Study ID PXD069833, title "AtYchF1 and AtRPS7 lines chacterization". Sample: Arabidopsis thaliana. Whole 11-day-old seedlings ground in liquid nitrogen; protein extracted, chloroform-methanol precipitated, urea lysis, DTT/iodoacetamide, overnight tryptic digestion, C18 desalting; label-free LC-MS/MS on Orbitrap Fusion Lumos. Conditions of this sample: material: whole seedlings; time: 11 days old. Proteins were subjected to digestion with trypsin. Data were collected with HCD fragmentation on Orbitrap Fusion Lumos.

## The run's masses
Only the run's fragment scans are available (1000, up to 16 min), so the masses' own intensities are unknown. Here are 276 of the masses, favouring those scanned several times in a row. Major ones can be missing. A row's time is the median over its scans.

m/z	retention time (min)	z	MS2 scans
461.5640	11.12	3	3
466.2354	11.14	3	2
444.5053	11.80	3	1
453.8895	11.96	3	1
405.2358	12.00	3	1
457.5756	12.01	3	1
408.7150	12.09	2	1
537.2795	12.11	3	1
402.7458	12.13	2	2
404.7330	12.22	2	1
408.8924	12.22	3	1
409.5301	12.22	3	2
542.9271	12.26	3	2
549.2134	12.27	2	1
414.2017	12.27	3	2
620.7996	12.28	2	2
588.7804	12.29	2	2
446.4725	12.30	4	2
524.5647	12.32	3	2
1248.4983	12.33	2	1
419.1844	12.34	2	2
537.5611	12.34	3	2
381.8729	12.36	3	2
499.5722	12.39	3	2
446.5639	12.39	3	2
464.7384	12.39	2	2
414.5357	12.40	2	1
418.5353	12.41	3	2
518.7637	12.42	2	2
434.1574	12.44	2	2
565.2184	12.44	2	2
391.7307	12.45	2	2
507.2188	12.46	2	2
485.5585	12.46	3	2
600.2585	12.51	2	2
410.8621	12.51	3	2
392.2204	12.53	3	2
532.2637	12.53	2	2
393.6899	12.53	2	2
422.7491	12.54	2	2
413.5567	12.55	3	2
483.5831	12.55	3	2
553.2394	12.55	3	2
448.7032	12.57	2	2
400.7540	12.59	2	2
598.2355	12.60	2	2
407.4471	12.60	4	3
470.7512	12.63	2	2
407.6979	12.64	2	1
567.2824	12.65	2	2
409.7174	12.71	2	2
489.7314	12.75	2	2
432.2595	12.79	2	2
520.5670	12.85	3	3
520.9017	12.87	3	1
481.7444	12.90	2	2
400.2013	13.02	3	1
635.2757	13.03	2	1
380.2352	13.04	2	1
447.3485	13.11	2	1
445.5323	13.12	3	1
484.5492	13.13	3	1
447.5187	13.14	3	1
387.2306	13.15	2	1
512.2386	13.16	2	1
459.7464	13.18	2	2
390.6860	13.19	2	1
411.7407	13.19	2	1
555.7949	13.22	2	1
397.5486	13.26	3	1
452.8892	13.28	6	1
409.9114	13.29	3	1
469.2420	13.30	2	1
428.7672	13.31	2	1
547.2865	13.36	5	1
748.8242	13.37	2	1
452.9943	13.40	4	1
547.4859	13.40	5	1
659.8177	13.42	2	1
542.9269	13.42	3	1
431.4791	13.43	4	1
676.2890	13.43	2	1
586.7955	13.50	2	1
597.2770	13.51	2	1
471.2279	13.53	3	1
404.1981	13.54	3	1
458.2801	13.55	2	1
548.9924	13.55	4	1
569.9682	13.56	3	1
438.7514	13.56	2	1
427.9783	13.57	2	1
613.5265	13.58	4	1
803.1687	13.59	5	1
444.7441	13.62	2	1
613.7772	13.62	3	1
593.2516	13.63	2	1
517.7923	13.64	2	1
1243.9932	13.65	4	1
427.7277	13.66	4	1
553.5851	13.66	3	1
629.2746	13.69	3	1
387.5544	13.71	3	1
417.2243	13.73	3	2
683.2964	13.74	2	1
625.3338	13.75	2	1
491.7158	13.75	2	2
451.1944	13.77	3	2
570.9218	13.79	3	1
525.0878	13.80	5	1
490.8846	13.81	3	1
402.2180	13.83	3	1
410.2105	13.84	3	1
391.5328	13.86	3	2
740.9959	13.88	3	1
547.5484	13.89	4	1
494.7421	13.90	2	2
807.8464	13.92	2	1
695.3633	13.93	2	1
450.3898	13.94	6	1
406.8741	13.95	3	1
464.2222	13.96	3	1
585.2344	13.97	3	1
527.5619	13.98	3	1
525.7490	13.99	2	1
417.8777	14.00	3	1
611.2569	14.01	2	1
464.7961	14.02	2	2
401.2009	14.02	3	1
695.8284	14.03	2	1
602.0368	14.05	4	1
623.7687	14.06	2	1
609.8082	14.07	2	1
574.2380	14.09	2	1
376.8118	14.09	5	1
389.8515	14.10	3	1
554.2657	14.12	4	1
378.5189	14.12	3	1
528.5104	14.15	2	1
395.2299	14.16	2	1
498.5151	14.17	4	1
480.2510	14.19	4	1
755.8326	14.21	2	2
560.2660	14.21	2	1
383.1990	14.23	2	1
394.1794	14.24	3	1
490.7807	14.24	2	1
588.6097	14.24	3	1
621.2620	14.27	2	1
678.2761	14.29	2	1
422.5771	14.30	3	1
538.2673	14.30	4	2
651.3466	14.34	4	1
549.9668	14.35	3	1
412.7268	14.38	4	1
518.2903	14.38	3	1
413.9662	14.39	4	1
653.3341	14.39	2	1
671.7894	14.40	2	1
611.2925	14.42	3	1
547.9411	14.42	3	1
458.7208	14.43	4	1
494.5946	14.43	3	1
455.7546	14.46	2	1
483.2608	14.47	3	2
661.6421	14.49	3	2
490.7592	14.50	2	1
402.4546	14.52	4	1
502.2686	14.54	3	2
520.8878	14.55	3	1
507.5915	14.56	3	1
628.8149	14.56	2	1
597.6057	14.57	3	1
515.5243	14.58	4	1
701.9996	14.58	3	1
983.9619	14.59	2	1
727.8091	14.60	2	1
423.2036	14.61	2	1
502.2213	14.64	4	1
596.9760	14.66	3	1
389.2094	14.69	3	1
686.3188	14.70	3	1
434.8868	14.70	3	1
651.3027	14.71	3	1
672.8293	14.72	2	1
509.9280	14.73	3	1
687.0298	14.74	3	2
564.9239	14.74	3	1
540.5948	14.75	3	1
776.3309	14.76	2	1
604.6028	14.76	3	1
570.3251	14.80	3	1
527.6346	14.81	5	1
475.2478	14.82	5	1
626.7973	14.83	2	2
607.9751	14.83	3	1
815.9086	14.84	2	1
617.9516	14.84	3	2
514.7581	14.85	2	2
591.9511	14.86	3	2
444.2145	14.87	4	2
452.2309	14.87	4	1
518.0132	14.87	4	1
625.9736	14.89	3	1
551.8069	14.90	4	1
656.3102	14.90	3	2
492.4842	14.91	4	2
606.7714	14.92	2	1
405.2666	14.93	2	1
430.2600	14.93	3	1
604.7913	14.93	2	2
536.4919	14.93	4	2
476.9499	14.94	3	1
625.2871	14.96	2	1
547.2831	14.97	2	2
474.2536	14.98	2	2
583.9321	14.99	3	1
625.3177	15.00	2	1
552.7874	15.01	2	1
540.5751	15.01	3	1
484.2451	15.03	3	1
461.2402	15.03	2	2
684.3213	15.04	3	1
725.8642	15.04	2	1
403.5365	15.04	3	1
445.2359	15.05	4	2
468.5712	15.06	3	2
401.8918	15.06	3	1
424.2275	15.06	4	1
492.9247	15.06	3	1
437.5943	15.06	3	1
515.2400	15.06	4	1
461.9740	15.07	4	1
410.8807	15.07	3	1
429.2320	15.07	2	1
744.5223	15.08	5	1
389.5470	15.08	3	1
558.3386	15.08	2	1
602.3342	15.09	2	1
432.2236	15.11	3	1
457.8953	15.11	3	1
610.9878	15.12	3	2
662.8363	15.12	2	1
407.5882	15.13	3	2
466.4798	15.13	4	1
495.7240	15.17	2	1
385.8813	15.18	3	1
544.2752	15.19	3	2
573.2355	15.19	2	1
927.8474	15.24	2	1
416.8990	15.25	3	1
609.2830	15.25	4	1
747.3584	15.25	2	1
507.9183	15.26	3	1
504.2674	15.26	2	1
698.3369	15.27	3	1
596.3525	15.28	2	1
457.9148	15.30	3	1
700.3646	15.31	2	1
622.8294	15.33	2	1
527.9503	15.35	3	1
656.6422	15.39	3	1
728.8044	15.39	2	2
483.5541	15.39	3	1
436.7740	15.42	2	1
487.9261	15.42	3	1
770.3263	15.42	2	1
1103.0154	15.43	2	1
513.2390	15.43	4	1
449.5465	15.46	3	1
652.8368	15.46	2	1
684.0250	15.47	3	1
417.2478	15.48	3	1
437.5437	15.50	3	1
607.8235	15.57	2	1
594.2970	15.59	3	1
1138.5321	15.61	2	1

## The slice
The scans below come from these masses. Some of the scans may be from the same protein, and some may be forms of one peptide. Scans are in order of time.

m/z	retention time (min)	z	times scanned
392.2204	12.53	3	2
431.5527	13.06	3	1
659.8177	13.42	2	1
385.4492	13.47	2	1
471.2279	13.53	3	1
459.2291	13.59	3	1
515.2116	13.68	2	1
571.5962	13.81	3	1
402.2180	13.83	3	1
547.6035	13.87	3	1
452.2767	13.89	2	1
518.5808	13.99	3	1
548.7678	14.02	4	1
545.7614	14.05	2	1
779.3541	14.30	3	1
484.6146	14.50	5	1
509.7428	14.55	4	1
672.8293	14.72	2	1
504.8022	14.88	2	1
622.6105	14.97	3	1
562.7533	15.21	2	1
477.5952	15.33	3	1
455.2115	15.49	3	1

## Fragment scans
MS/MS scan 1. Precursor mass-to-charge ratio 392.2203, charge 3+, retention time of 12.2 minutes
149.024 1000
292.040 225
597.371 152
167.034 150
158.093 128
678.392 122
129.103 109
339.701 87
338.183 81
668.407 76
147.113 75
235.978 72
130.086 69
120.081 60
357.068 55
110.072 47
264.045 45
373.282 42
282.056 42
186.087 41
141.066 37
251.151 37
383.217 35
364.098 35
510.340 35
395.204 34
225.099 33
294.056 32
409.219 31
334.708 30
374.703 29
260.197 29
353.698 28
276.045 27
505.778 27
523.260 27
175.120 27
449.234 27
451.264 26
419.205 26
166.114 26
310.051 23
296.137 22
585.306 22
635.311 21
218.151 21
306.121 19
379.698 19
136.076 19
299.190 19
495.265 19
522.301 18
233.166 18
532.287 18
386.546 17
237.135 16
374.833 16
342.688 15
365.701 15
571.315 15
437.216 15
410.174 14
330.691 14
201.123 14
Sequence: no confident match

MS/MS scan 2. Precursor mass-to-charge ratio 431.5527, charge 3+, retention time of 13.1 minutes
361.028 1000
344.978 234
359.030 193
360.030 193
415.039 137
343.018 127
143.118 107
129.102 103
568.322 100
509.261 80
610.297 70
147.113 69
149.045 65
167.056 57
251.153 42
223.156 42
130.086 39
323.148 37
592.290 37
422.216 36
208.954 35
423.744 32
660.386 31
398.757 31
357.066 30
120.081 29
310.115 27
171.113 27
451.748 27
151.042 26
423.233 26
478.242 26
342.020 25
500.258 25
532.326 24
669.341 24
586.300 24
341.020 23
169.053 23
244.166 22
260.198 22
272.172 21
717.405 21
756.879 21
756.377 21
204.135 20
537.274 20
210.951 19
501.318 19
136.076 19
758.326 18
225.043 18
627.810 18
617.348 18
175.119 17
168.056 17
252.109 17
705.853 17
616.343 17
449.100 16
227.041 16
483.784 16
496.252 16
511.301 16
Sequence: LHATLM(ox)NASYR, probability 60%
Protein: hypothetical protein (At3g16220, A0A7G2EQP8), if the peptide is right
Annotation: {"Y immonium": 136.076, "y1": 175.119, "a2": 223.156, "b2": 251.153, "b4": 423.233, "b9^2+": 478.242, "y4": 496.252, "y5-H2O": 592.290, "y5": 610.297}

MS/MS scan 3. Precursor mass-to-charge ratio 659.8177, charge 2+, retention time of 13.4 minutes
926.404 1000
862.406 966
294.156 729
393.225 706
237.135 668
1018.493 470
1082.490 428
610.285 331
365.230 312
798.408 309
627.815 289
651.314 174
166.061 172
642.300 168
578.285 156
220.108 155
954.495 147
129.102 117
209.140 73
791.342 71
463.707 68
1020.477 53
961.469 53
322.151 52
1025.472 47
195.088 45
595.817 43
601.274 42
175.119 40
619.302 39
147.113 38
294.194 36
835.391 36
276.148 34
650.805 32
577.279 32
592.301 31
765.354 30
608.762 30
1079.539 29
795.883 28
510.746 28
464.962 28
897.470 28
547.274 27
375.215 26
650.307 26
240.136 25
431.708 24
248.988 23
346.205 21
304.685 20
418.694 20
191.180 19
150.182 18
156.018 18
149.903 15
Sequence: VHGVPM(ox)STATM(ox)R, probability 99%
Protein: Glutathione S-transferase F8, chloroplastic (GSTF8, Q96266)
Annotation: {"y1": 175.119, "int(HG)": 195.088, "a2": 209.140, "b2": 237.135, "b3-H2O": 276.148, "b3": 294.156, "y2": 322.151, "a4": 365.230, "b4-H2O": 375.215, "b4": 393.225, "y8-CH4SO^2+": 431.708, "y8^2+": 463.707, "y5-H2O": 577.279, "y11-CH4SO^2+": 578.285, "y11-H2O^2+": 601.274, "y11^2+": 610.285, "b6-H2O": 619.302, "precursor-CH4SO^2+": 627.815, "precursor-H2O^2+": 650.805, "y7-CH4SO": 765.354, "y8-CH4SO": 862.406, "y8": 926.404, "y10-CH4SO": 1018.493, "y9": 1025.472, "y10": 1082.490}

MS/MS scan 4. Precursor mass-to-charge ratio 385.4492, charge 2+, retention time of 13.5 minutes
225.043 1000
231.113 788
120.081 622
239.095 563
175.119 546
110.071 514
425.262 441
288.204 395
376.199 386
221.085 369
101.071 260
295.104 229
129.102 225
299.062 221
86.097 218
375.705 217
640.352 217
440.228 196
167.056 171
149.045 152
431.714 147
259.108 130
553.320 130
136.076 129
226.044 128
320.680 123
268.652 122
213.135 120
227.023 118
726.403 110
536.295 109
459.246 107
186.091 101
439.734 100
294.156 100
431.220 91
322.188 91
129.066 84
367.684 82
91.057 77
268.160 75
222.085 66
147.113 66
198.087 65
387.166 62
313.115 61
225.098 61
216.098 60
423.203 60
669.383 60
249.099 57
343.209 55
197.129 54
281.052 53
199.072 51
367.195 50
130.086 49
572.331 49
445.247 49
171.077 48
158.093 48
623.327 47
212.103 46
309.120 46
Sequence: unidentified

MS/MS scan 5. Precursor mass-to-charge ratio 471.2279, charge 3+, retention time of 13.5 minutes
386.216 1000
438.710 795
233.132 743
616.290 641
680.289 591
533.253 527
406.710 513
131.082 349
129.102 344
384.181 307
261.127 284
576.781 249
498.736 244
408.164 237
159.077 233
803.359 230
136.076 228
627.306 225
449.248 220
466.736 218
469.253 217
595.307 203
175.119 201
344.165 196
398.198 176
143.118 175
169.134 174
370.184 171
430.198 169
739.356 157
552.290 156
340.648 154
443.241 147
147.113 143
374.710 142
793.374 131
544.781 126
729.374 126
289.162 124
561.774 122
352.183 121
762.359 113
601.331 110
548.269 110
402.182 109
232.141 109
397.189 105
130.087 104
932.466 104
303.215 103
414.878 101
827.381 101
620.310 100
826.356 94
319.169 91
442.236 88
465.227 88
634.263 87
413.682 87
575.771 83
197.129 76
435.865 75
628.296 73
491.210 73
Sequence: SATGVGIM(ox)M(ox)NDRK, probability 99%
Protein: Alcohol dehydrogenase class-3 (ADH2, Q96533)
Annotation: {"y1-H2O": 129.102, "y1-NH3": 130.087, "a2": 131.082, "y1": 147.113, "b2": 159.077, "y2": 303.215, "y6^2+": 413.682, "precursor-H2O^3+": 465.227, "y8-CH4SO^2+": 466.736, "y8^2+": 498.736, "y10-CH4SO^2+": 544.781, "y9^2+": 548.269, "y10^2+": 576.781, "y11-CH4SO^2+": 595.307, "y11^2+": 627.306, "y6-CH4SO": 762.359, "y6": 826.356, "y8-CH4SO": 932.466}

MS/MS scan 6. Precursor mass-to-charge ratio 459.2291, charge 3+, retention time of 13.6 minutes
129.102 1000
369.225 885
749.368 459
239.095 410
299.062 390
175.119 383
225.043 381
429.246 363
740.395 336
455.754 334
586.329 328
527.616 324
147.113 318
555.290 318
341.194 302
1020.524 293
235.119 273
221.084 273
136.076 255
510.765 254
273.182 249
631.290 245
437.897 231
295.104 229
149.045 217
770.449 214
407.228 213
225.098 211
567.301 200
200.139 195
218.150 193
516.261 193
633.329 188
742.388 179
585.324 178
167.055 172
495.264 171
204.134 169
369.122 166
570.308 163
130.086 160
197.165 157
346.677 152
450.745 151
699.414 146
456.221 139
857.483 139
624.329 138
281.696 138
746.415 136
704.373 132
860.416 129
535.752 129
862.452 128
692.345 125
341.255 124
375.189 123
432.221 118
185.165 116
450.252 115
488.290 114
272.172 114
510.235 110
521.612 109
Sequence: KIVEQM(ox)DM(ox)PPR, probability 90%
Protein: DEAD-box ATP-dependent RNA helicase 37 (RH37, Q84W89) (or a close relative)
Annotation: {"y1": 175.119, "y2": 272.172, "b3": 341.255, "y3": 369.225, "precursor-CH4SO^3+": 437.897, "y4": 516.261, "y5": 631.290, "b7": 860.416}

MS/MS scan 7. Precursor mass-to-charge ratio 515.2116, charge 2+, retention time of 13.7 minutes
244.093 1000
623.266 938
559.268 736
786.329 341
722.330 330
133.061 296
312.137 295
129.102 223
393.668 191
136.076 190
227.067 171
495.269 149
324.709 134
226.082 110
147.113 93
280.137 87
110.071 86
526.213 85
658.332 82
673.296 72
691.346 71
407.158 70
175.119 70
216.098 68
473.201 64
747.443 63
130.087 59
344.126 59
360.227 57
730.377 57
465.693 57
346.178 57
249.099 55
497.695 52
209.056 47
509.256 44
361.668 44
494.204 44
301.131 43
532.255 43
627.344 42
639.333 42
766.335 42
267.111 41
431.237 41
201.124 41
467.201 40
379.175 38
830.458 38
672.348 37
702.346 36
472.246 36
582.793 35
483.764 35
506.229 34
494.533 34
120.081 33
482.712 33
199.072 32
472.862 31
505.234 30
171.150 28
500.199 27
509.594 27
Sequence: DQYPM(ox)M(ox)GR, probability 99%
Protein: Oleosin 18.5 kDa (At4g25140, P29525)
Annotation: {"Y immonium": 136.076, "y1": 175.119, "a2": 216.098, "b2-H2O": 226.082, "b2-NH3": 227.067, "b2": 244.093, "y5-CH4SO^2+": 280.137, "y5^2+": 312.137, "y6-CH4SO^2+": 361.668, "y3": 379.175, "y6^2+": 393.668, "b3": 407.158, "y4": 526.213, "y5-CH4SO": 559.268, "y5": 623.266, "y6-CH4SO": 722.330, "y6": 786.329}

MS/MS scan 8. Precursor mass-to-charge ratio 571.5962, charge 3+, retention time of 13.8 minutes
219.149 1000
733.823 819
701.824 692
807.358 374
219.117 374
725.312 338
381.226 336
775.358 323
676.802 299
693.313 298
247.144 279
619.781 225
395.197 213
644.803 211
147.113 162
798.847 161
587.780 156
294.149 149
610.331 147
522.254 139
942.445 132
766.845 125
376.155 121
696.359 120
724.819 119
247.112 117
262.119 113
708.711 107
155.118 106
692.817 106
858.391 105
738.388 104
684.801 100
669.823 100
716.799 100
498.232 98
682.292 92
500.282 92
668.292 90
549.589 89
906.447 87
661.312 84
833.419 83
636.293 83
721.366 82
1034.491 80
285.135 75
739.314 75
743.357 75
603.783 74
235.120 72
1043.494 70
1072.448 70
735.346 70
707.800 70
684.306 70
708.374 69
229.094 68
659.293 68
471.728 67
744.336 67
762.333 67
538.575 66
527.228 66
Sequence: VFNNGM(ox)SNHSTITM(ox)K, probability 99%
Protein: Flavone 3'-O-methyltransferase 1 (OMT1, Q9FK25)
Annotation: {"y1": 147.113, "a2": 219.149, "int(NN)": 229.094, "b2": 247.144, "int(FN)": 262.119, "y2": 294.149, "y3": 395.197, "y14^3+": 538.575, "y11-CH4SO^2+": 587.780, "y11^2+": 619.781, "y12-CH4SO^2+": 644.803, "y12-NH3^2+": 668.292, "y12^2+": 676.802, "y6": 696.359, "y13-CH4SO^2+": 701.824, "y13-H2O^2+": 724.819, "y13-NH3^2+": 725.312, "y13^2+": 733.823, "y14-CH4SO^2+": 775.358, "y14-NH3^2+": 798.847, "y14^2+": 807.358, "y7": 833.419, "y9": 1034.491}

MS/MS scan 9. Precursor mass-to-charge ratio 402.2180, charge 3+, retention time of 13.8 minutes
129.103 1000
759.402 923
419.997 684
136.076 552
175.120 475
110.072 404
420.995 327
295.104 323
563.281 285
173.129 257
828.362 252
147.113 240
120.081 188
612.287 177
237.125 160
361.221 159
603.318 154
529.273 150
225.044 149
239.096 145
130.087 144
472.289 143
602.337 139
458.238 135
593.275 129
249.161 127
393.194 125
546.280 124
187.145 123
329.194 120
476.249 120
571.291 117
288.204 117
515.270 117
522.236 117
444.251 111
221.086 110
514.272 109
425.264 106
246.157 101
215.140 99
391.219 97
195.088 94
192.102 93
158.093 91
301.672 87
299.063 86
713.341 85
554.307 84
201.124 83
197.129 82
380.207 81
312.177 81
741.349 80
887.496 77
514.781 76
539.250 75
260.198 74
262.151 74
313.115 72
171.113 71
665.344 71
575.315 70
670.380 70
Sequence: LGM(ox)KPVSDVSR, probability 99%
Protein: Nascent polypeptide-associated complex subunit alpha-like protein 5 (At1g33040, Q8LGC6)
Annotation: {"y1-NH3": 158.093, "b2": 171.113, "y1": 175.120, "y2": 262.151, "y3": 361.221, "y7^2+": 380.207, "y8^2+": 444.251, "y4-H2O": 458.238, "y4": 476.249, "y10^2+": 546.280, "y5": 563.281, "y7": 759.402, "y8": 887.496}

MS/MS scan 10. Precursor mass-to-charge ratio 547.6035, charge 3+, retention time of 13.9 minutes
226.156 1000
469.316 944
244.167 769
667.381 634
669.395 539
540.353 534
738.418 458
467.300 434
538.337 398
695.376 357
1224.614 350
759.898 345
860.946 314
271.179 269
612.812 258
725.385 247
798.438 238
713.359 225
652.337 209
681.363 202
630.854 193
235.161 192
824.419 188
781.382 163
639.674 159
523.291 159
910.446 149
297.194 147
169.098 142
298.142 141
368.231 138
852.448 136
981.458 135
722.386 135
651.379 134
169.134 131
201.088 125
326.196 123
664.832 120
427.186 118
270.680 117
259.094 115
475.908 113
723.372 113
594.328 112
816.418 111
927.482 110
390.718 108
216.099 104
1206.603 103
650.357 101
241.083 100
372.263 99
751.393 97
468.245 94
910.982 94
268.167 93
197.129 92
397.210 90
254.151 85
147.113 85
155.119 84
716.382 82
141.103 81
Sequence: TNPPPHM(ox)M(ox)PPPPPAK, probability 55%
Protein: Clathrin light chain 1 (At2g20760, Q9SKU1), if the peptide is right
Annotation: {"y1": 147.113, "b2": 216.099, "y3-H2O": 297.194, "y13^3+": 475.908, "y12^2+": 664.832, "y13^2+": 713.359}

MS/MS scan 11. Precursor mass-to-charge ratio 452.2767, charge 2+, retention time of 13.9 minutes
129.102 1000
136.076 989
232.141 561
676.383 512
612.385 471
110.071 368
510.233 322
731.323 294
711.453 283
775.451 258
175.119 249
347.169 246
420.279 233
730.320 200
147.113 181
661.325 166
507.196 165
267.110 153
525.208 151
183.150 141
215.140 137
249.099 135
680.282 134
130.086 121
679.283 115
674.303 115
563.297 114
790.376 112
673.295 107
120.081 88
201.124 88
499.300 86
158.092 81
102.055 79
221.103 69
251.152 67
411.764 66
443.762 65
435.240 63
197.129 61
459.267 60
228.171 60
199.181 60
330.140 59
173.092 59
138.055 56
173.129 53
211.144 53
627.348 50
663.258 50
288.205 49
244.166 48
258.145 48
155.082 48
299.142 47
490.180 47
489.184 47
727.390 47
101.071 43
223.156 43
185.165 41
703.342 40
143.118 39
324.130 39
Sequence: KVLQM(ox)LR, probability 90%
Protein: Glycolate oxidase 1 (GLO1, Q9LRR9) (or a close relative)
Annotation: {"Q immonium": 101.071, "y1-NH3": 158.092, "y1": 175.119, "b2-NH3": 211.144, "b2": 228.171, "y2": 288.205, "precursor-CH4SO^2+": 420.279, "y3": 435.240, "precursor-NH3^2+": 443.762, "y4-CH4SO": 499.300, "y4": 563.297, "y5-CH4SO": 612.385, "y5": 676.383, "y6-CH4SO": 711.453, "y6": 775.451}

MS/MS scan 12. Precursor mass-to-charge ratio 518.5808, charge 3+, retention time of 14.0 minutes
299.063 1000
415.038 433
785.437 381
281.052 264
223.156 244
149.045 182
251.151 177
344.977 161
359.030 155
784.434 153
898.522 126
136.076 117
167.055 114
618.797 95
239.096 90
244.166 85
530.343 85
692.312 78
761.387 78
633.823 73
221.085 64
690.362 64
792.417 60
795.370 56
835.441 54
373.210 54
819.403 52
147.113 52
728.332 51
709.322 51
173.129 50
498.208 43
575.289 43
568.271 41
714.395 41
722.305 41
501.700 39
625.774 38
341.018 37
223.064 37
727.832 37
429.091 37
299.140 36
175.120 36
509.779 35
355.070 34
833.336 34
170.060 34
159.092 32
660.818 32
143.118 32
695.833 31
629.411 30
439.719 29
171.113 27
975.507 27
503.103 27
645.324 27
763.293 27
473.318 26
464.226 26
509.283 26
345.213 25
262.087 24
Sequence: VAM(ox)TC(cam)EGC(cam)VGAVKR, probability 90%
Protein: Copper transport protein ATX1 (ATX1, Q94BT9)
Annotation: {"a2": 143.118, "b2": 171.113, "y1": 175.120, "y4": 473.318, "y5": 530.343, "y10^2+": 568.271, "y11^2+": 618.797, "y6": 629.411, "y12^2+": 692.312, "y13-CH4SO^2+": 695.833, "y13^2+": 727.832, "y13^2+ 13C": 728.332, "y9": 975.507}

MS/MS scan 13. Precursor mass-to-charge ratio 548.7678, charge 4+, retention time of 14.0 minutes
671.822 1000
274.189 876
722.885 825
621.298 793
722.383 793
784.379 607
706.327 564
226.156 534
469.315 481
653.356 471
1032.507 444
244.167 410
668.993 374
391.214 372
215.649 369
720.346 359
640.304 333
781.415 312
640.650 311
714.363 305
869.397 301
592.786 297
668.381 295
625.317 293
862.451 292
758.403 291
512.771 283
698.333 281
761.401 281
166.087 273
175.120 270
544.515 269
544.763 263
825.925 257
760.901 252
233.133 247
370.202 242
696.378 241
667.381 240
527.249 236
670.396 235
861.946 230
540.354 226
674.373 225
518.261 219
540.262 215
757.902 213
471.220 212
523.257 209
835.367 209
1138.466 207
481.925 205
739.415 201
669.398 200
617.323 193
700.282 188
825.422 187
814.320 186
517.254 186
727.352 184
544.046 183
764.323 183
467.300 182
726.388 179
Sequence: VM(ox)IHQPQTGC(cam)GGHVEDVRR, probability 90%
Protein: ATP-dependent Clp protease proteolytic subunit 6, chloroplastic (CLPP6, Q9SAA2)
Annotation: {"y1": 175.120, "y3^2+": 215.649, "y9^2+": 512.771, "y14^3+": 523.257, "precursor-NH3^4+": 544.515, "precursor-NH3^4+ 13C": 544.763, "y10^2+": 592.786, "y11^2+": 621.298, "b5": 625.317, "y12^2+": 671.822, "y18^3+": 698.333, "y14^2+": 784.379}

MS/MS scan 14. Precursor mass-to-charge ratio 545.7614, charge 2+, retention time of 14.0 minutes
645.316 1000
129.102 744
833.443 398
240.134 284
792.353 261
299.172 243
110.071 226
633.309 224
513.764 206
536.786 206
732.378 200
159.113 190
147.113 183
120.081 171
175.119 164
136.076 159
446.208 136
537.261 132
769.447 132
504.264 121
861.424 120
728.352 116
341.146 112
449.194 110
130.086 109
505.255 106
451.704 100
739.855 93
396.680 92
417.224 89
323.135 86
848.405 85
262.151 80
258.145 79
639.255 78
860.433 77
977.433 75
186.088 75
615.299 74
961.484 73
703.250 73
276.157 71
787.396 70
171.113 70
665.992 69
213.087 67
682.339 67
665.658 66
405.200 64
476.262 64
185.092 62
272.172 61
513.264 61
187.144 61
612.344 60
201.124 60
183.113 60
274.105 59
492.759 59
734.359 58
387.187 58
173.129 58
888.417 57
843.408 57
Sequence: LGQM(ox)PVNC(cam)R, probability 99%
Protein: Protein CLMP1 (CLMP1, O48802)
Annotation: {"b2": 171.113, "y1": 175.119, "b3": 299.172, "y6^2+": 396.680, "b4": 446.208, "y3": 449.194, "precursor-CH4SO^2+": 513.764, "y5": 645.316, "y6-CH4SO": 728.352, "y6": 792.353, "y8": 977.433}

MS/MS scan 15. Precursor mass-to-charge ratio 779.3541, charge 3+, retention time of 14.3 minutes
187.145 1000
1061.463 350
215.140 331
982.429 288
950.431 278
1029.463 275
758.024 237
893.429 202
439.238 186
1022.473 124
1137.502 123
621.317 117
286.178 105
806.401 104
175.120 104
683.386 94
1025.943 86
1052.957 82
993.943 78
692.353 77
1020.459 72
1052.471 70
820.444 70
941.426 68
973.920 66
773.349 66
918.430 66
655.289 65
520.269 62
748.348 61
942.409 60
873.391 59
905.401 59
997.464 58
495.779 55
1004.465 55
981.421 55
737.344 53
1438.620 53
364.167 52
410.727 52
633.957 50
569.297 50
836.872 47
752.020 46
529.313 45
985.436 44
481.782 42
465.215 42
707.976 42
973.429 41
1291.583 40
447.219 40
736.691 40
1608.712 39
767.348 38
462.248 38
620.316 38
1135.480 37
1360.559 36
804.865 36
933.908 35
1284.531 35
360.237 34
Sequence: TIASPGHGIM(ox)AM(ox)DESNATC(cam)GKR, probability 99%
Protein: Fructose-bisphosphate aldolase 1, chloroplastic (FBA1, Q9SJU4)
Annotation: {"y1": 175.120, "a2": 187.145, "b2": 215.140, "b3": 286.178, "y3": 360.237, "y8^2+": 447.219, "int(PGHGI)": 462.248, "y4": 520.269, "y5": 621.317, "y6": 692.353, "y20^3+": 707.976, "precursor-CH4SO^3+": 758.024, "precursor-H2O^3+": 773.349, "y7": 806.401, "y8": 893.429, "y17^2+": 933.908, "y18-CH4SO^2+": 950.431, "y18-H2O^2+": 973.429, "y18-NH3^2+": 973.920, "y18^2+": 982.429, "y19-CH4SO^2+": 993.943, "y9-H2O": 1004.465, "y9": 1022.473, "y19^2+": 1025.943, "y20-CH4SO^2+": 1029.463, "y20-NH3^2+": 1052.957, "y20^2+": 1061.463, "y10": 1137.502, "y11": 1284.531, "y12-CH4SO": 1291.583, "y13-CH4SO": 1438.620, "y15-CH4SO": 1608.712}

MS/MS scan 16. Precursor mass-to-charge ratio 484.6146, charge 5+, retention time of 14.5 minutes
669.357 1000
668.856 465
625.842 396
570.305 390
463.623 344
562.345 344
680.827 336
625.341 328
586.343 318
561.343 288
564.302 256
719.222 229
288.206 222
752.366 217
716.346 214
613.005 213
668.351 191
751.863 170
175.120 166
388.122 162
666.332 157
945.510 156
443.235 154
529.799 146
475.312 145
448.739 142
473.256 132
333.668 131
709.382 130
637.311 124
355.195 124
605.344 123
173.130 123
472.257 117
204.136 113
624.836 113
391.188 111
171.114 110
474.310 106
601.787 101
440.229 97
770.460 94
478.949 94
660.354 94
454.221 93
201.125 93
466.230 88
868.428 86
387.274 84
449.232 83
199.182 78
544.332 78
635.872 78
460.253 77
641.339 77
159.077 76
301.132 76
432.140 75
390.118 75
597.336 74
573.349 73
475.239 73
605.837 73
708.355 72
Sequence: SGGDDDGDVVAASASAHHEHIKDE, probability 90%
Protein: Universal stress protein PHOS32 (PHOS32, Q8VYN9)
Annotation: {"y3": 391.188, "b5": 432.140, "y7^2+": 454.221, "y10^2+": 601.787, "y11^2+": 637.311, "y5": 641.339, "y12^2+": 680.827, "y13^2+": 716.346, "b8": 719.222, "y14^2+": 751.863, "y6-H2O": 752.366}

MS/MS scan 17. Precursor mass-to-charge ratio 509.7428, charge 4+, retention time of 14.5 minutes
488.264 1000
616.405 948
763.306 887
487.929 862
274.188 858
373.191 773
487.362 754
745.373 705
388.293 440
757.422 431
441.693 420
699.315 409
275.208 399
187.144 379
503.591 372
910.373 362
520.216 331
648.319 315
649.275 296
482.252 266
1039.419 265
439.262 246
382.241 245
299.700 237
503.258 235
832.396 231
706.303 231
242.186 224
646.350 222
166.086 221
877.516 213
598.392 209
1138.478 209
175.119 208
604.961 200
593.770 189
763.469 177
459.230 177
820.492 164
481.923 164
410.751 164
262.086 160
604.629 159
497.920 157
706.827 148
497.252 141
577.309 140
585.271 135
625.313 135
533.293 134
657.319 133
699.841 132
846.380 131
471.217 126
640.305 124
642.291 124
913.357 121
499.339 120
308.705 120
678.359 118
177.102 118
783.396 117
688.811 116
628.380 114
Compared with scan 13, this peptide measures about 156.10 Da lighter. Shared peaks include scan 13's b5 and y1. Moved by the same mass, divided by the ion's charge: scan 13's y12^2+ to 593.770 (y11^2+ here), y14^3+ to 471.217 (y13^3+ here).
Sequence: VM(ox)IHQPQTGC(cam)GGHVEDVR, probability 90%
Protein: ATP-dependent Clp protease proteolytic subunit 6, chloroplastic (CLPP6, Q9SAA2)
Annotation: {"y1": 175.119, "y2": 274.188, "y13^3+": 471.217, "b4": 497.252, "y11^2+": 593.770, "b5": 625.313}

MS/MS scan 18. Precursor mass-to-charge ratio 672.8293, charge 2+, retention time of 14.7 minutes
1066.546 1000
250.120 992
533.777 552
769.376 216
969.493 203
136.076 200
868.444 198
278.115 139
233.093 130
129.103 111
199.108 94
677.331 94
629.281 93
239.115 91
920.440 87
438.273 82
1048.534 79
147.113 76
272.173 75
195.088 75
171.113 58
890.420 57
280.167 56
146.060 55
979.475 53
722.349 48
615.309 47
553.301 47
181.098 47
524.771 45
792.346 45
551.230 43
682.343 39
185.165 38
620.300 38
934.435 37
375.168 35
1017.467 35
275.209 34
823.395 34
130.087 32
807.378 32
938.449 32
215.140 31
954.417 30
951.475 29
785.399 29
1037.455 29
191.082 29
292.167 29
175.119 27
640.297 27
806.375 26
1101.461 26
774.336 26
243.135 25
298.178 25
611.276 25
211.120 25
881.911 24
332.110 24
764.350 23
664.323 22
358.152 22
Sequence: unidentified

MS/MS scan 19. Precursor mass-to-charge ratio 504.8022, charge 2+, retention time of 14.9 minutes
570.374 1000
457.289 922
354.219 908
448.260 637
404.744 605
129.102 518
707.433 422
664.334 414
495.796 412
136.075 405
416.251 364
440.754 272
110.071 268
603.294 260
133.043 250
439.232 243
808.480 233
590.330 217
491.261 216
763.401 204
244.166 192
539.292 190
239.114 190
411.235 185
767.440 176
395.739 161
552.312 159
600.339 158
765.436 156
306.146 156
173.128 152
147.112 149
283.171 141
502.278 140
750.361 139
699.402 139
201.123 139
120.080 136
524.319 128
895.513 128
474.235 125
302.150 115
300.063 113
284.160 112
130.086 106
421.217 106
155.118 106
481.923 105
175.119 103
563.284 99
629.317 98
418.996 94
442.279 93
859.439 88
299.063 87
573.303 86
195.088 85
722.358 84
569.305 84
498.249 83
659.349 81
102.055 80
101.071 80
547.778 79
Sequence: LSTHLGRPK, probability 99%
Protein: Phosphoglycerate kinase 1, chloroplastic (PGK1, Q9LD57) (or a close relative)
Annotation: {"H immonium": 110.071, "y1-H2O": 129.102, "y1-NH3": 130.086, "y1": 147.112, "a2": 173.128, "b2": 201.123, "int(TH)": 239.114, "y2": 244.166, "b3-H2O": 284.160, "y6^2+": 354.219, "y7-H2O^2+": 395.739, "y7^2+": 404.744, "a4": 411.235, "b4-H2O": 421.217, "b4": 439.232, "y8^2+": 448.260, "y4": 457.289, "precursor-H2O^2+": 495.796, "a5": 524.319, "b5": 552.312, "y5": 570.374, "y6": 707.433, "b7": 765.436, "y7": 808.480, "y8": 895.513}

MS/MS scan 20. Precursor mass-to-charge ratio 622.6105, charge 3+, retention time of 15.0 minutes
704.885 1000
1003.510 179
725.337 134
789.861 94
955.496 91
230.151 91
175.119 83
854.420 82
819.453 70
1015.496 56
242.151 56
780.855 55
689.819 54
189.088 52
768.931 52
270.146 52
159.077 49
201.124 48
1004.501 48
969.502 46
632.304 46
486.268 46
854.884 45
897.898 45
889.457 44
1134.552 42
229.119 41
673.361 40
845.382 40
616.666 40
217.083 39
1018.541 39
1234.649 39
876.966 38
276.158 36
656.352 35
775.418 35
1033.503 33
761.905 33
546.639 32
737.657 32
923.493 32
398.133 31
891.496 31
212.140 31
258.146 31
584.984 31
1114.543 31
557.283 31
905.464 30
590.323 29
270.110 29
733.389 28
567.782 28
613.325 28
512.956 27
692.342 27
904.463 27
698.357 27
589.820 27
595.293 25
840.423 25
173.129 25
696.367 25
Sequence: ASEEADETEEKELEEK, probability 99%
Protein: Glutamate synthase 1 [NADH], chloroplastic (GLT1, Q9LV03)
Annotation: {"b2": 159.077, "y2-H2O": 258.146, "b3-H2O": 270.110, "y2": 276.158, "y9^2+": 567.782, "y10^2+": 632.304, "y11^2+": 689.819, "y12^2+": 725.337, "y6": 775.418, "y13-H2O^2+": 780.855, "y13^2+": 789.861, "y14-H2O^2+": 845.382, "y15^2+": 897.898, "y7": 904.463, "y7 13C": 905.464, "y8-H2O": 1015.496, "y8": 1033.503, "y9": 1134.552}

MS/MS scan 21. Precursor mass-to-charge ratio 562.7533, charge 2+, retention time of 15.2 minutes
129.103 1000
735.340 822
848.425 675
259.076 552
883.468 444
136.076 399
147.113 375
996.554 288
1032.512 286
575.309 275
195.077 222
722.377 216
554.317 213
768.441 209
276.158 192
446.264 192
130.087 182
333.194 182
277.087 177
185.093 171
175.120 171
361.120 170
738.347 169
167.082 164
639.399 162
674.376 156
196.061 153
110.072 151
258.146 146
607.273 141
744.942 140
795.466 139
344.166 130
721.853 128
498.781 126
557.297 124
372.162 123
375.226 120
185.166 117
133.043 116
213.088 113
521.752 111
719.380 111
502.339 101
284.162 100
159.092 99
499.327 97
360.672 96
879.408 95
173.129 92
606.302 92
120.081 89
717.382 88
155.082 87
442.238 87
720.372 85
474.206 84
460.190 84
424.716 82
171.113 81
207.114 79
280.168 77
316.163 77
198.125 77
Sequence: EM(ox)IC(cam)EAVEK, probability 99%
Protein: AT3G11930 protein (At3g11930, B9DG73)
Annotation: {"y1-H2O": 129.103, "y1-NH3": 130.087, "C(cam) immonium": 133.043, "y1": 147.113, "b2-CH4SO": 213.088, "y2-H2O": 258.146, "b2-H2O": 259.076, "y2": 276.158, "b2": 277.087, "int(C(cam)EA)": 361.120, "b3-H2O": 372.162, "y3": 375.226, "y7^2+": 424.716, "y4": 446.264, "int(C(cam)EAV)": 460.190, "int(IC(cam)EA)": 474.206, "y5-H2O": 557.297, "y5": 575.309, "y6": 735.340, "y7": 848.425}

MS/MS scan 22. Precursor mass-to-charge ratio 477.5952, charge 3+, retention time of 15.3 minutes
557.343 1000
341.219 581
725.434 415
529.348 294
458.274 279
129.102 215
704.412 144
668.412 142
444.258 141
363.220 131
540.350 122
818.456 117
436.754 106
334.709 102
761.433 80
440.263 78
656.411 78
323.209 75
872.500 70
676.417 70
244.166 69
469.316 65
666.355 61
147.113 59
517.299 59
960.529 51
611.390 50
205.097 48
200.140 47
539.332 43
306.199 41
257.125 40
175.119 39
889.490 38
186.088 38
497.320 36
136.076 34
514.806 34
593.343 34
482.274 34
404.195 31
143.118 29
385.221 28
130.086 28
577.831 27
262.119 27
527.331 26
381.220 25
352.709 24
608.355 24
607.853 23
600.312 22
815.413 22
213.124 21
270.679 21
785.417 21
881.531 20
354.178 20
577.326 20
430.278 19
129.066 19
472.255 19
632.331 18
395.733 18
Sequence: VC(cam)QAVLKDPSVSK, probability 90%
Protein: hypothetical protein (At4g39150, A0A384LIF6)
Annotation: {"y1-H2O": 129.102, "y1-NH3": 130.086, "y1": 147.113, "y5": 517.299, "y11-H2O^2+": 577.326, "y11-NH3^2+": 577.831, "y6": 632.331, "y12^2+": 666.355}

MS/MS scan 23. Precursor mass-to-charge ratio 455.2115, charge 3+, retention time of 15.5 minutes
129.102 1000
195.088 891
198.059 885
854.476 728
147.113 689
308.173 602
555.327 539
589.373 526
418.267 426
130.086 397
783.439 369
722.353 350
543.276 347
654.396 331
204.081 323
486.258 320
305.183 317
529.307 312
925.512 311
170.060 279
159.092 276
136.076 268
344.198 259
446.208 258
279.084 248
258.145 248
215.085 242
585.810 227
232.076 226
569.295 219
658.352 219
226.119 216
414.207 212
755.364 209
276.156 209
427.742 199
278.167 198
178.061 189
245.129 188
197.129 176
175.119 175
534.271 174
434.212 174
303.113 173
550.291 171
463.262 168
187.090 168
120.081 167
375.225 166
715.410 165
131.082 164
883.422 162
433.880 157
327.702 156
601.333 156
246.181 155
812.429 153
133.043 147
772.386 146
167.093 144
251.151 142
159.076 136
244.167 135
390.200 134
Sequence: M(ox)MC(cam)AAEVHLGTK, probability 65%; or MM(ox)C(cam)AAEVHLGTK, probability 35%
Protein: Small ribosomal subunit protein uS2z (RPSaA, Q08682)
Annotation, taking the likeliest candidate: {"y1-H2O": 129.102, "y1-NH3": 130.086, "C(cam) immonium": 133.043, "y1": 147.113, "b2-CH4SO": 215.085, "y5^2+": 278.167, "b2": 279.084, "int(C(cam)AA)": 303.113, "y3": 305.183, "int(HLG)": 308.173, "y6^2+": 327.702, "y4": 418.267, "y8^2+": 427.742, "precursor-CH4SO^3+": 433.880, "precursor-CH4SO^3+ 13C": 434.212, "y9^2+": 463.262, "y10-H2O^2+": 534.271, "y10^2+": 543.276, "y5": 555.327, "y6": 654.396, "y7": 783.439, "y8": 854.476, "y9": 925.512}

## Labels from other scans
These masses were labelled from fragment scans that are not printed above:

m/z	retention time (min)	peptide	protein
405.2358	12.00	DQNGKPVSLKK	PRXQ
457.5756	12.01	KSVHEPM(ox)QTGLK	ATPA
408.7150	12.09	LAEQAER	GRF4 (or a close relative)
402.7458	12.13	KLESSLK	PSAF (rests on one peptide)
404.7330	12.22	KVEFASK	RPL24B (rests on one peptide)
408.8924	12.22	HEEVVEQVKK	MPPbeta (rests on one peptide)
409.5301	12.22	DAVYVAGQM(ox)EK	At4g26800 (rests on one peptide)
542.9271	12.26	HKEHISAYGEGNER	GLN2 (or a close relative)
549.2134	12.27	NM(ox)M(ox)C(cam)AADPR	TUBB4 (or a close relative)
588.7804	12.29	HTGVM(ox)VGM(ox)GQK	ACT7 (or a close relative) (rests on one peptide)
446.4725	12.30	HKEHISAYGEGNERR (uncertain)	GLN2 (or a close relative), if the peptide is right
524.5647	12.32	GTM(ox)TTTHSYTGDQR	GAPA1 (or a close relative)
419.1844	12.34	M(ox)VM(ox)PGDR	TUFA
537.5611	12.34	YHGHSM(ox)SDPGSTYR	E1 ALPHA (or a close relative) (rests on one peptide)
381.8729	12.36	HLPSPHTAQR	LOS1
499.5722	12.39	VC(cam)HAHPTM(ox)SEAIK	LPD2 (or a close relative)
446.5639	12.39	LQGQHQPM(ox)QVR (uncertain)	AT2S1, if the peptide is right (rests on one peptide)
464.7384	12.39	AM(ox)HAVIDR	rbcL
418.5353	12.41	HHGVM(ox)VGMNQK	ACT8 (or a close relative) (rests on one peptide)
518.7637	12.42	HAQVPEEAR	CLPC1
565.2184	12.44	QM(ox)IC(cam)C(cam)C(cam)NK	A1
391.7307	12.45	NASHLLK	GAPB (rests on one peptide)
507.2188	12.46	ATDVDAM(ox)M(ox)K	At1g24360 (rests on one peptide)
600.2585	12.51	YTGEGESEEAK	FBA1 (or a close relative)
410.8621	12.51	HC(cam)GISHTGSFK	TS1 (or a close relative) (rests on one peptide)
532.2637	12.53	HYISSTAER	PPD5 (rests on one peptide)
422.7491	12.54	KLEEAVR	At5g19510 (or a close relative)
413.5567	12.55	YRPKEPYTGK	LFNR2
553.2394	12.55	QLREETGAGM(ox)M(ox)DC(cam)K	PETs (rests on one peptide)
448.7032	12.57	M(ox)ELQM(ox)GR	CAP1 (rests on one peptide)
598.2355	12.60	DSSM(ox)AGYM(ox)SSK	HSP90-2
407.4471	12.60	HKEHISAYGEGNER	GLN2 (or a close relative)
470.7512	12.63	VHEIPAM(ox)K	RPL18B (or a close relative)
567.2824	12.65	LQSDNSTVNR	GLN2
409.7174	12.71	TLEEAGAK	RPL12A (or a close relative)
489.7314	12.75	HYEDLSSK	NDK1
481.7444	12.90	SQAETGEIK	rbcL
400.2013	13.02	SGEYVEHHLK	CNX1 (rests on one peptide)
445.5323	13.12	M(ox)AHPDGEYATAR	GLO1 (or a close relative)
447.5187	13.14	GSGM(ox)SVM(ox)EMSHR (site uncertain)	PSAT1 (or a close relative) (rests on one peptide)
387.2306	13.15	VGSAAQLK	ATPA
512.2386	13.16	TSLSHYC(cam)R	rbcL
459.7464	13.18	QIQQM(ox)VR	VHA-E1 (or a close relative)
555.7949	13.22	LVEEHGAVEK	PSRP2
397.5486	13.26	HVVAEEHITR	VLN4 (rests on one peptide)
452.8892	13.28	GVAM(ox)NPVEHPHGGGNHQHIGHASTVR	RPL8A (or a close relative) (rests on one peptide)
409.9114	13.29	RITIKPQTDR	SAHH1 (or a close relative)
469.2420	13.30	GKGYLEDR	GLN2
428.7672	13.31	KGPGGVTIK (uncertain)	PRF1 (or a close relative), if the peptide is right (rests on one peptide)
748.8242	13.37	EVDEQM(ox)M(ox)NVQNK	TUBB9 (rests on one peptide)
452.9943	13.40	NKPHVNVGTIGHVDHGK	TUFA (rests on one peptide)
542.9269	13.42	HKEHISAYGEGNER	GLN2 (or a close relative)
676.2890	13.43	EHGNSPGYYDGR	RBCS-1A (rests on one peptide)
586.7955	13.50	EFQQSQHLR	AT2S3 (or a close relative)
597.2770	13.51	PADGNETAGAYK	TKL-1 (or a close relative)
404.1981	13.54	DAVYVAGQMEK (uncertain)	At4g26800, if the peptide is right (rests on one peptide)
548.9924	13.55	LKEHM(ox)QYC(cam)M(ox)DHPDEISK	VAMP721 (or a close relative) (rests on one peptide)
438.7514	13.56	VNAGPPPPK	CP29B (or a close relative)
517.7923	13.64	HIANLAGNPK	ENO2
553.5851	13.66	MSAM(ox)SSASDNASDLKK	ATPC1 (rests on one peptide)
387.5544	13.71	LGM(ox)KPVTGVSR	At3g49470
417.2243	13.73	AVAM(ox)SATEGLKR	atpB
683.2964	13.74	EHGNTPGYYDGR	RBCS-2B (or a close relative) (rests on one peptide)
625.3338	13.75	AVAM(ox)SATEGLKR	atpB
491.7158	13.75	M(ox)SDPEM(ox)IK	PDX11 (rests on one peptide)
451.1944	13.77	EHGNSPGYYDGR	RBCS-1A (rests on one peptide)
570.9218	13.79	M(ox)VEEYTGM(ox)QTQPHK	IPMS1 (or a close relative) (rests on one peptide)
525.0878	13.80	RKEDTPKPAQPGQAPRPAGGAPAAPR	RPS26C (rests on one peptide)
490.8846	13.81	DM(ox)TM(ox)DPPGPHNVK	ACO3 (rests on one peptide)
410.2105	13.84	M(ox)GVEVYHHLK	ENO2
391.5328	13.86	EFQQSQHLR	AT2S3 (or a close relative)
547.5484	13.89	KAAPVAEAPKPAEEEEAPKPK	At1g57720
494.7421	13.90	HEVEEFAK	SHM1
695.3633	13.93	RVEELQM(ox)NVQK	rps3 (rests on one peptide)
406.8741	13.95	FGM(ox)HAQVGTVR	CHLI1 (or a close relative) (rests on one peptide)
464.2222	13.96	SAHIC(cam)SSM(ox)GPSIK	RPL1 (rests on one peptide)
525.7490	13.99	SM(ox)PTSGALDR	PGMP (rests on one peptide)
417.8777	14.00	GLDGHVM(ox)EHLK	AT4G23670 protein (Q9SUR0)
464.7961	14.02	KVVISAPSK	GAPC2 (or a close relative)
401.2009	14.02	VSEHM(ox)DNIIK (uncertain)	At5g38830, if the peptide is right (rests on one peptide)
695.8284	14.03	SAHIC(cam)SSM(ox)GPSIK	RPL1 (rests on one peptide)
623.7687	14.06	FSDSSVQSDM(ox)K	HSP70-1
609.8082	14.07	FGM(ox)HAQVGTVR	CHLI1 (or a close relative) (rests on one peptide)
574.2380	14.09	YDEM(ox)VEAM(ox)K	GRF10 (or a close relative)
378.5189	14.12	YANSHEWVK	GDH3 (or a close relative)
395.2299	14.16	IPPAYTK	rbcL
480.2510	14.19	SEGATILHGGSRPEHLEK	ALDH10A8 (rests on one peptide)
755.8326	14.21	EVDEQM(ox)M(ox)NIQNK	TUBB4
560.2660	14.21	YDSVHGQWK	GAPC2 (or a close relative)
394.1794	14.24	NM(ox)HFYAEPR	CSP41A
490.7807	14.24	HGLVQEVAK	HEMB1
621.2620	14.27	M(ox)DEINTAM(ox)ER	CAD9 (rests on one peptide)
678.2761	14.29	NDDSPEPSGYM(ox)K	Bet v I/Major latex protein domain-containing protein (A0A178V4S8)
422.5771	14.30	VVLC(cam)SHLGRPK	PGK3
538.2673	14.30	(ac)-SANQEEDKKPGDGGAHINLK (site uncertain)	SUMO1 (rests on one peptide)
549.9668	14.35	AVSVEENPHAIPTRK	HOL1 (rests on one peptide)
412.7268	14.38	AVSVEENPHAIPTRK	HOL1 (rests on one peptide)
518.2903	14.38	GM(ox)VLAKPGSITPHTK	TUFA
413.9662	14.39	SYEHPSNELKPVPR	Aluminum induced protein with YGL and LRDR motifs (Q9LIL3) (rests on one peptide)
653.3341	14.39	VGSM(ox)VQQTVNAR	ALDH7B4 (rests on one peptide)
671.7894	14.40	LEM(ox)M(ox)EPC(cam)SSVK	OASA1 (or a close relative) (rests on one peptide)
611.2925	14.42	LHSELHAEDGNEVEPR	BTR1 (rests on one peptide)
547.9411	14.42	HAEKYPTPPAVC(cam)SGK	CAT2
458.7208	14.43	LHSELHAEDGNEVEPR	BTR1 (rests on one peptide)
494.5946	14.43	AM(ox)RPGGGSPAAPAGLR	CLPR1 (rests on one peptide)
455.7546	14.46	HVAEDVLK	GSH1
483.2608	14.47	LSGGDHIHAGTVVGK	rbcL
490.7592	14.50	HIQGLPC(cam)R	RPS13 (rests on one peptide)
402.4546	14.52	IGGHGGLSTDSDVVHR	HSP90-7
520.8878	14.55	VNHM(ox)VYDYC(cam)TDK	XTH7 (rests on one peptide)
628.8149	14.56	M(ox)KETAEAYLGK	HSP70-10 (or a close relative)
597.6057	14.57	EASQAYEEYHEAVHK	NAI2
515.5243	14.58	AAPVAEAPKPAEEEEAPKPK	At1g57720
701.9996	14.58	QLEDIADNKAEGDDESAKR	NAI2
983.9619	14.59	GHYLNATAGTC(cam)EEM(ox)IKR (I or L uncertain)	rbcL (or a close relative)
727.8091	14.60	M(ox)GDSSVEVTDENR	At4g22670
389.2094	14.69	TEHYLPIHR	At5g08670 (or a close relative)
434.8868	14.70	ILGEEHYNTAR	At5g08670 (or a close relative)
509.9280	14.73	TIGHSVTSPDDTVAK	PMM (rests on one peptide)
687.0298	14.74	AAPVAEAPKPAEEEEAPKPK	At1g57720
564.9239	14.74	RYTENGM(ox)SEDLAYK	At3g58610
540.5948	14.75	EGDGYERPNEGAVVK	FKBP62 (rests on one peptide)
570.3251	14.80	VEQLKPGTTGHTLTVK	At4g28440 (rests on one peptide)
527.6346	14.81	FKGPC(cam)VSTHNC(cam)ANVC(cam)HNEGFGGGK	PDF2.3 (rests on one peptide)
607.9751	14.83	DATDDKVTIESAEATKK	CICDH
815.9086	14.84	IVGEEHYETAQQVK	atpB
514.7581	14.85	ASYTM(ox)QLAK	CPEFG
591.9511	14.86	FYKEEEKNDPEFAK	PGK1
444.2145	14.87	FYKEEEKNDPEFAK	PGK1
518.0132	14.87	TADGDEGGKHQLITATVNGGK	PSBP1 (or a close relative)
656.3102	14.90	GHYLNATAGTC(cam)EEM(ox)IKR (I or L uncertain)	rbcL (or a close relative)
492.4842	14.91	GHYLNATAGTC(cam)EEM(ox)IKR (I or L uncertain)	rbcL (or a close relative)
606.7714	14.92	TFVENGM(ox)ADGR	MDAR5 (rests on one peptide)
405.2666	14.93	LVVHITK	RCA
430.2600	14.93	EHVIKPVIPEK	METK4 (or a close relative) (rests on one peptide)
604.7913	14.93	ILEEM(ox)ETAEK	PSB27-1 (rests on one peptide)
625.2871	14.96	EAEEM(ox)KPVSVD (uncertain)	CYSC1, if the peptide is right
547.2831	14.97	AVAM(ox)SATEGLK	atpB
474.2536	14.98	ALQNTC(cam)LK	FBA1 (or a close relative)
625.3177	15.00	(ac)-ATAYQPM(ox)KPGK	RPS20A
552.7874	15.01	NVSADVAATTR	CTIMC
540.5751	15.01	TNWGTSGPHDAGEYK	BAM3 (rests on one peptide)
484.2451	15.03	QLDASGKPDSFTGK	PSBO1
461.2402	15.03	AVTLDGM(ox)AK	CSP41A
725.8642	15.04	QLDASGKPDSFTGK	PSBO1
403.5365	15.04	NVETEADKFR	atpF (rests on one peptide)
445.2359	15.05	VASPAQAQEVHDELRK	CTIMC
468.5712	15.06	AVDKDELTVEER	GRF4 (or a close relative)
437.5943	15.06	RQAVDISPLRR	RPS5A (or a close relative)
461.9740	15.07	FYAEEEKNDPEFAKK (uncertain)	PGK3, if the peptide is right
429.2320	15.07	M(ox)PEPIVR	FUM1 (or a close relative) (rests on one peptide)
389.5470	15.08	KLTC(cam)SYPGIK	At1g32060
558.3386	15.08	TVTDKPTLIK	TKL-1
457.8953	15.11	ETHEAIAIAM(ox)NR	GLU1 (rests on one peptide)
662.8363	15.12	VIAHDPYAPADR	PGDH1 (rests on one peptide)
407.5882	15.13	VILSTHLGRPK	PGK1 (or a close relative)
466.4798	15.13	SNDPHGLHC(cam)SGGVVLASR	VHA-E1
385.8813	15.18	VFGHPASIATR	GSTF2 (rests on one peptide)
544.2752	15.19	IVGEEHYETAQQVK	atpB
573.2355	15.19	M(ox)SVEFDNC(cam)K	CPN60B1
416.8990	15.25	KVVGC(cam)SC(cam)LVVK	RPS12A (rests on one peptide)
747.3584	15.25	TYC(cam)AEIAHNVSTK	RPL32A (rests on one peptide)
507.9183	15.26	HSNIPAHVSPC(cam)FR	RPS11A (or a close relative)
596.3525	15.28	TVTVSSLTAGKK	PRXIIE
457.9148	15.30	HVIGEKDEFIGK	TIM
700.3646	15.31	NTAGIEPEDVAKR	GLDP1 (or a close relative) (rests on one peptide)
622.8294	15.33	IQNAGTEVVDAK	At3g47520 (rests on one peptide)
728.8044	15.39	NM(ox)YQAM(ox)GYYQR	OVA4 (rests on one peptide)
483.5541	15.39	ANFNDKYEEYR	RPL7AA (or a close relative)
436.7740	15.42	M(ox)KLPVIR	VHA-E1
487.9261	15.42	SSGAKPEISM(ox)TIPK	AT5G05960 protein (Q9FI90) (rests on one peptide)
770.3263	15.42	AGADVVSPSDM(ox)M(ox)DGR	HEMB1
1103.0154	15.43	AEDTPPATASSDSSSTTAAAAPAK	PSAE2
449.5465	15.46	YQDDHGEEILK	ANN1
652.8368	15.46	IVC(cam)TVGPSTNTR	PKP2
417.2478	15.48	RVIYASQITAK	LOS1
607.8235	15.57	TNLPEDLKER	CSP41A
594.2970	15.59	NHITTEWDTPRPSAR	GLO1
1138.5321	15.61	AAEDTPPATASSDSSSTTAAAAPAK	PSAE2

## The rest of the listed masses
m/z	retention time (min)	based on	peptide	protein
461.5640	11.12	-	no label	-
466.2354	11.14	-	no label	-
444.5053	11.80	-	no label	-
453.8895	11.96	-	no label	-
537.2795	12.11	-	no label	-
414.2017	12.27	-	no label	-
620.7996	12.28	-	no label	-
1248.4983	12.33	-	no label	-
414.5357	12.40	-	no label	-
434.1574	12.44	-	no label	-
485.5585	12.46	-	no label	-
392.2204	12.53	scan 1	no label	-
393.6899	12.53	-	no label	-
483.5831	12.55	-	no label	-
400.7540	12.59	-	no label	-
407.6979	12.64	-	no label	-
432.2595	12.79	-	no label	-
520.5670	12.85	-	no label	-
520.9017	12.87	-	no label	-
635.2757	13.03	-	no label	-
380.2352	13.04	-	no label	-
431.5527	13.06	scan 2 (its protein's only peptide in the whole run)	LHATLM(ox)NASYR (uncertain)	hypothetical protein (A0A7G2EQP8), if the peptide is right (rests on one peptide)
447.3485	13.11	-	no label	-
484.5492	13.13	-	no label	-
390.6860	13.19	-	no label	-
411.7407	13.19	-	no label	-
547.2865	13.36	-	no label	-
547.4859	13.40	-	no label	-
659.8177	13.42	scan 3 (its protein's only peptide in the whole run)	VHGVPM(ox)STATM(ox)R	GSTF8 (rests on one peptide)
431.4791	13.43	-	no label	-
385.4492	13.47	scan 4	no label	-
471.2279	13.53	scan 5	SATGVGIM(ox)M(ox)NDRK	ADH2
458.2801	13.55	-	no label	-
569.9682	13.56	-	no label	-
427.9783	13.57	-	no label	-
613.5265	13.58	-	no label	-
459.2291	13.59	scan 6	KIVEQM(ox)DM(ox)PPR	RH37 (or a close relative)
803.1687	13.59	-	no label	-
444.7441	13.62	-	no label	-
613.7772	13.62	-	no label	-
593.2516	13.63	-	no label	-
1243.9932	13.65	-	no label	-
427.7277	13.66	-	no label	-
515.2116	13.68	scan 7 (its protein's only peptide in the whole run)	DQYPM(ox)M(ox)GR	At4g25140 (rests on one peptide)
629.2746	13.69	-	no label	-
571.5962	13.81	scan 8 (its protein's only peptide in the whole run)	VFNNGM(ox)SNHSTITM(ox)K	OMT1 (rests on one peptide)
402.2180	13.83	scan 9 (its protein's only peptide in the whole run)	LGM(ox)KPVSDVSR	At1g33040 (rests on one peptide)
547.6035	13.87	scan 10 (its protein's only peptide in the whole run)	TNPPPHM(ox)M(ox)PPPPPAK (uncertain)	At2g20760, if the peptide is right (rests on one peptide)
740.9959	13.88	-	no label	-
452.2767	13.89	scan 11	KVLQM(ox)LR	GLO1 (or a close relative)
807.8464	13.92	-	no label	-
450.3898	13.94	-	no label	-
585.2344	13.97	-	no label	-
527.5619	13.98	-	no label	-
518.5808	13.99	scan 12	VAM(ox)TC(cam)EGC(cam)VGAVKR	ATX1
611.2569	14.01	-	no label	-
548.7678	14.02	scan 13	VM(ox)IHQPQTGC(cam)GGHVEDVRR	CLPP6
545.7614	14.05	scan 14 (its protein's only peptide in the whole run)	LGQM(ox)PVNC(cam)R	CLMP1 (rests on one peptide)
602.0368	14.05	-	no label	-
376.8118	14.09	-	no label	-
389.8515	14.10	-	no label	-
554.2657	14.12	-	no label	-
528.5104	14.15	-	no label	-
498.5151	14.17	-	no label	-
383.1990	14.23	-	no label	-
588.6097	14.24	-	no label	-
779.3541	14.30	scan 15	TIASPGHGIM(ox)AM(ox)DESNATC(cam)GKR	FBA1
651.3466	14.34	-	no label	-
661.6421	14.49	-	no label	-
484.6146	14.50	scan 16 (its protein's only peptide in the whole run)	SGGDDDGDVVAASASAHHEHIKDE	PHOS32 (rests on one peptide)
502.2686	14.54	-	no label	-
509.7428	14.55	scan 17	VM(ox)IHQPQTGC(cam)GGHVEDVR	CLPP6
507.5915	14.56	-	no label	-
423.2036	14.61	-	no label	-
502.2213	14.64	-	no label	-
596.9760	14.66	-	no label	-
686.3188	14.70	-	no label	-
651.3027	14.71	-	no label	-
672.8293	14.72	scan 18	no label	-
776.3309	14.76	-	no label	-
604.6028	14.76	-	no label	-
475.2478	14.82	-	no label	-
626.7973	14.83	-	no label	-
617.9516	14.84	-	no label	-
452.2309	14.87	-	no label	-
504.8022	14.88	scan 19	LSTHLGRPK	PGK1 (or a close relative)
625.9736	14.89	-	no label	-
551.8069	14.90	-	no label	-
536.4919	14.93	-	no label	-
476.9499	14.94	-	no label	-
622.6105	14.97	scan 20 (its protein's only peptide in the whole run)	ASEEADETEEKELEEK	GLT1 (rests on one peptide)
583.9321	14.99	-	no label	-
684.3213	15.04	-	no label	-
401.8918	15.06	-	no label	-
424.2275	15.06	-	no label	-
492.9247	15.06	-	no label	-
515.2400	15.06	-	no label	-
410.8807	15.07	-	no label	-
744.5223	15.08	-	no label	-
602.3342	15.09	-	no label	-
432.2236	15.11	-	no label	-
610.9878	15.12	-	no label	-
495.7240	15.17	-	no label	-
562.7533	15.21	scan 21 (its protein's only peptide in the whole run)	EM(ox)IC(cam)EAVEK	AT3G11930 protein (B9DG73) (rests on one peptide)
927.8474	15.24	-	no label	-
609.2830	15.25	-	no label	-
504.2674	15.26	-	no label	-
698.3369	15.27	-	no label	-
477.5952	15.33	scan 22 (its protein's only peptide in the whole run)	VC(cam)QAVLKDPSVSK	hypothetical protein (A0A384LIF6) (rests on one peptide)
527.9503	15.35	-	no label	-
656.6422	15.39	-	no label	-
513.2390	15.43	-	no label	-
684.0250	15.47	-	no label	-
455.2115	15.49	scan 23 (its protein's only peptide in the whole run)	M(ox)MC(cam)AAEVHLGTK (site uncertain)	RPSaA (rests on one peptide)
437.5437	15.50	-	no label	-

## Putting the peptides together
- Scans 13 and 17: 2 peptides of ATP-dependent Clp protease proteolytic subunit 6, chloroplastic (CLPP6, Q9SAA2). These scans cover residues 197-215 of its 271 residues.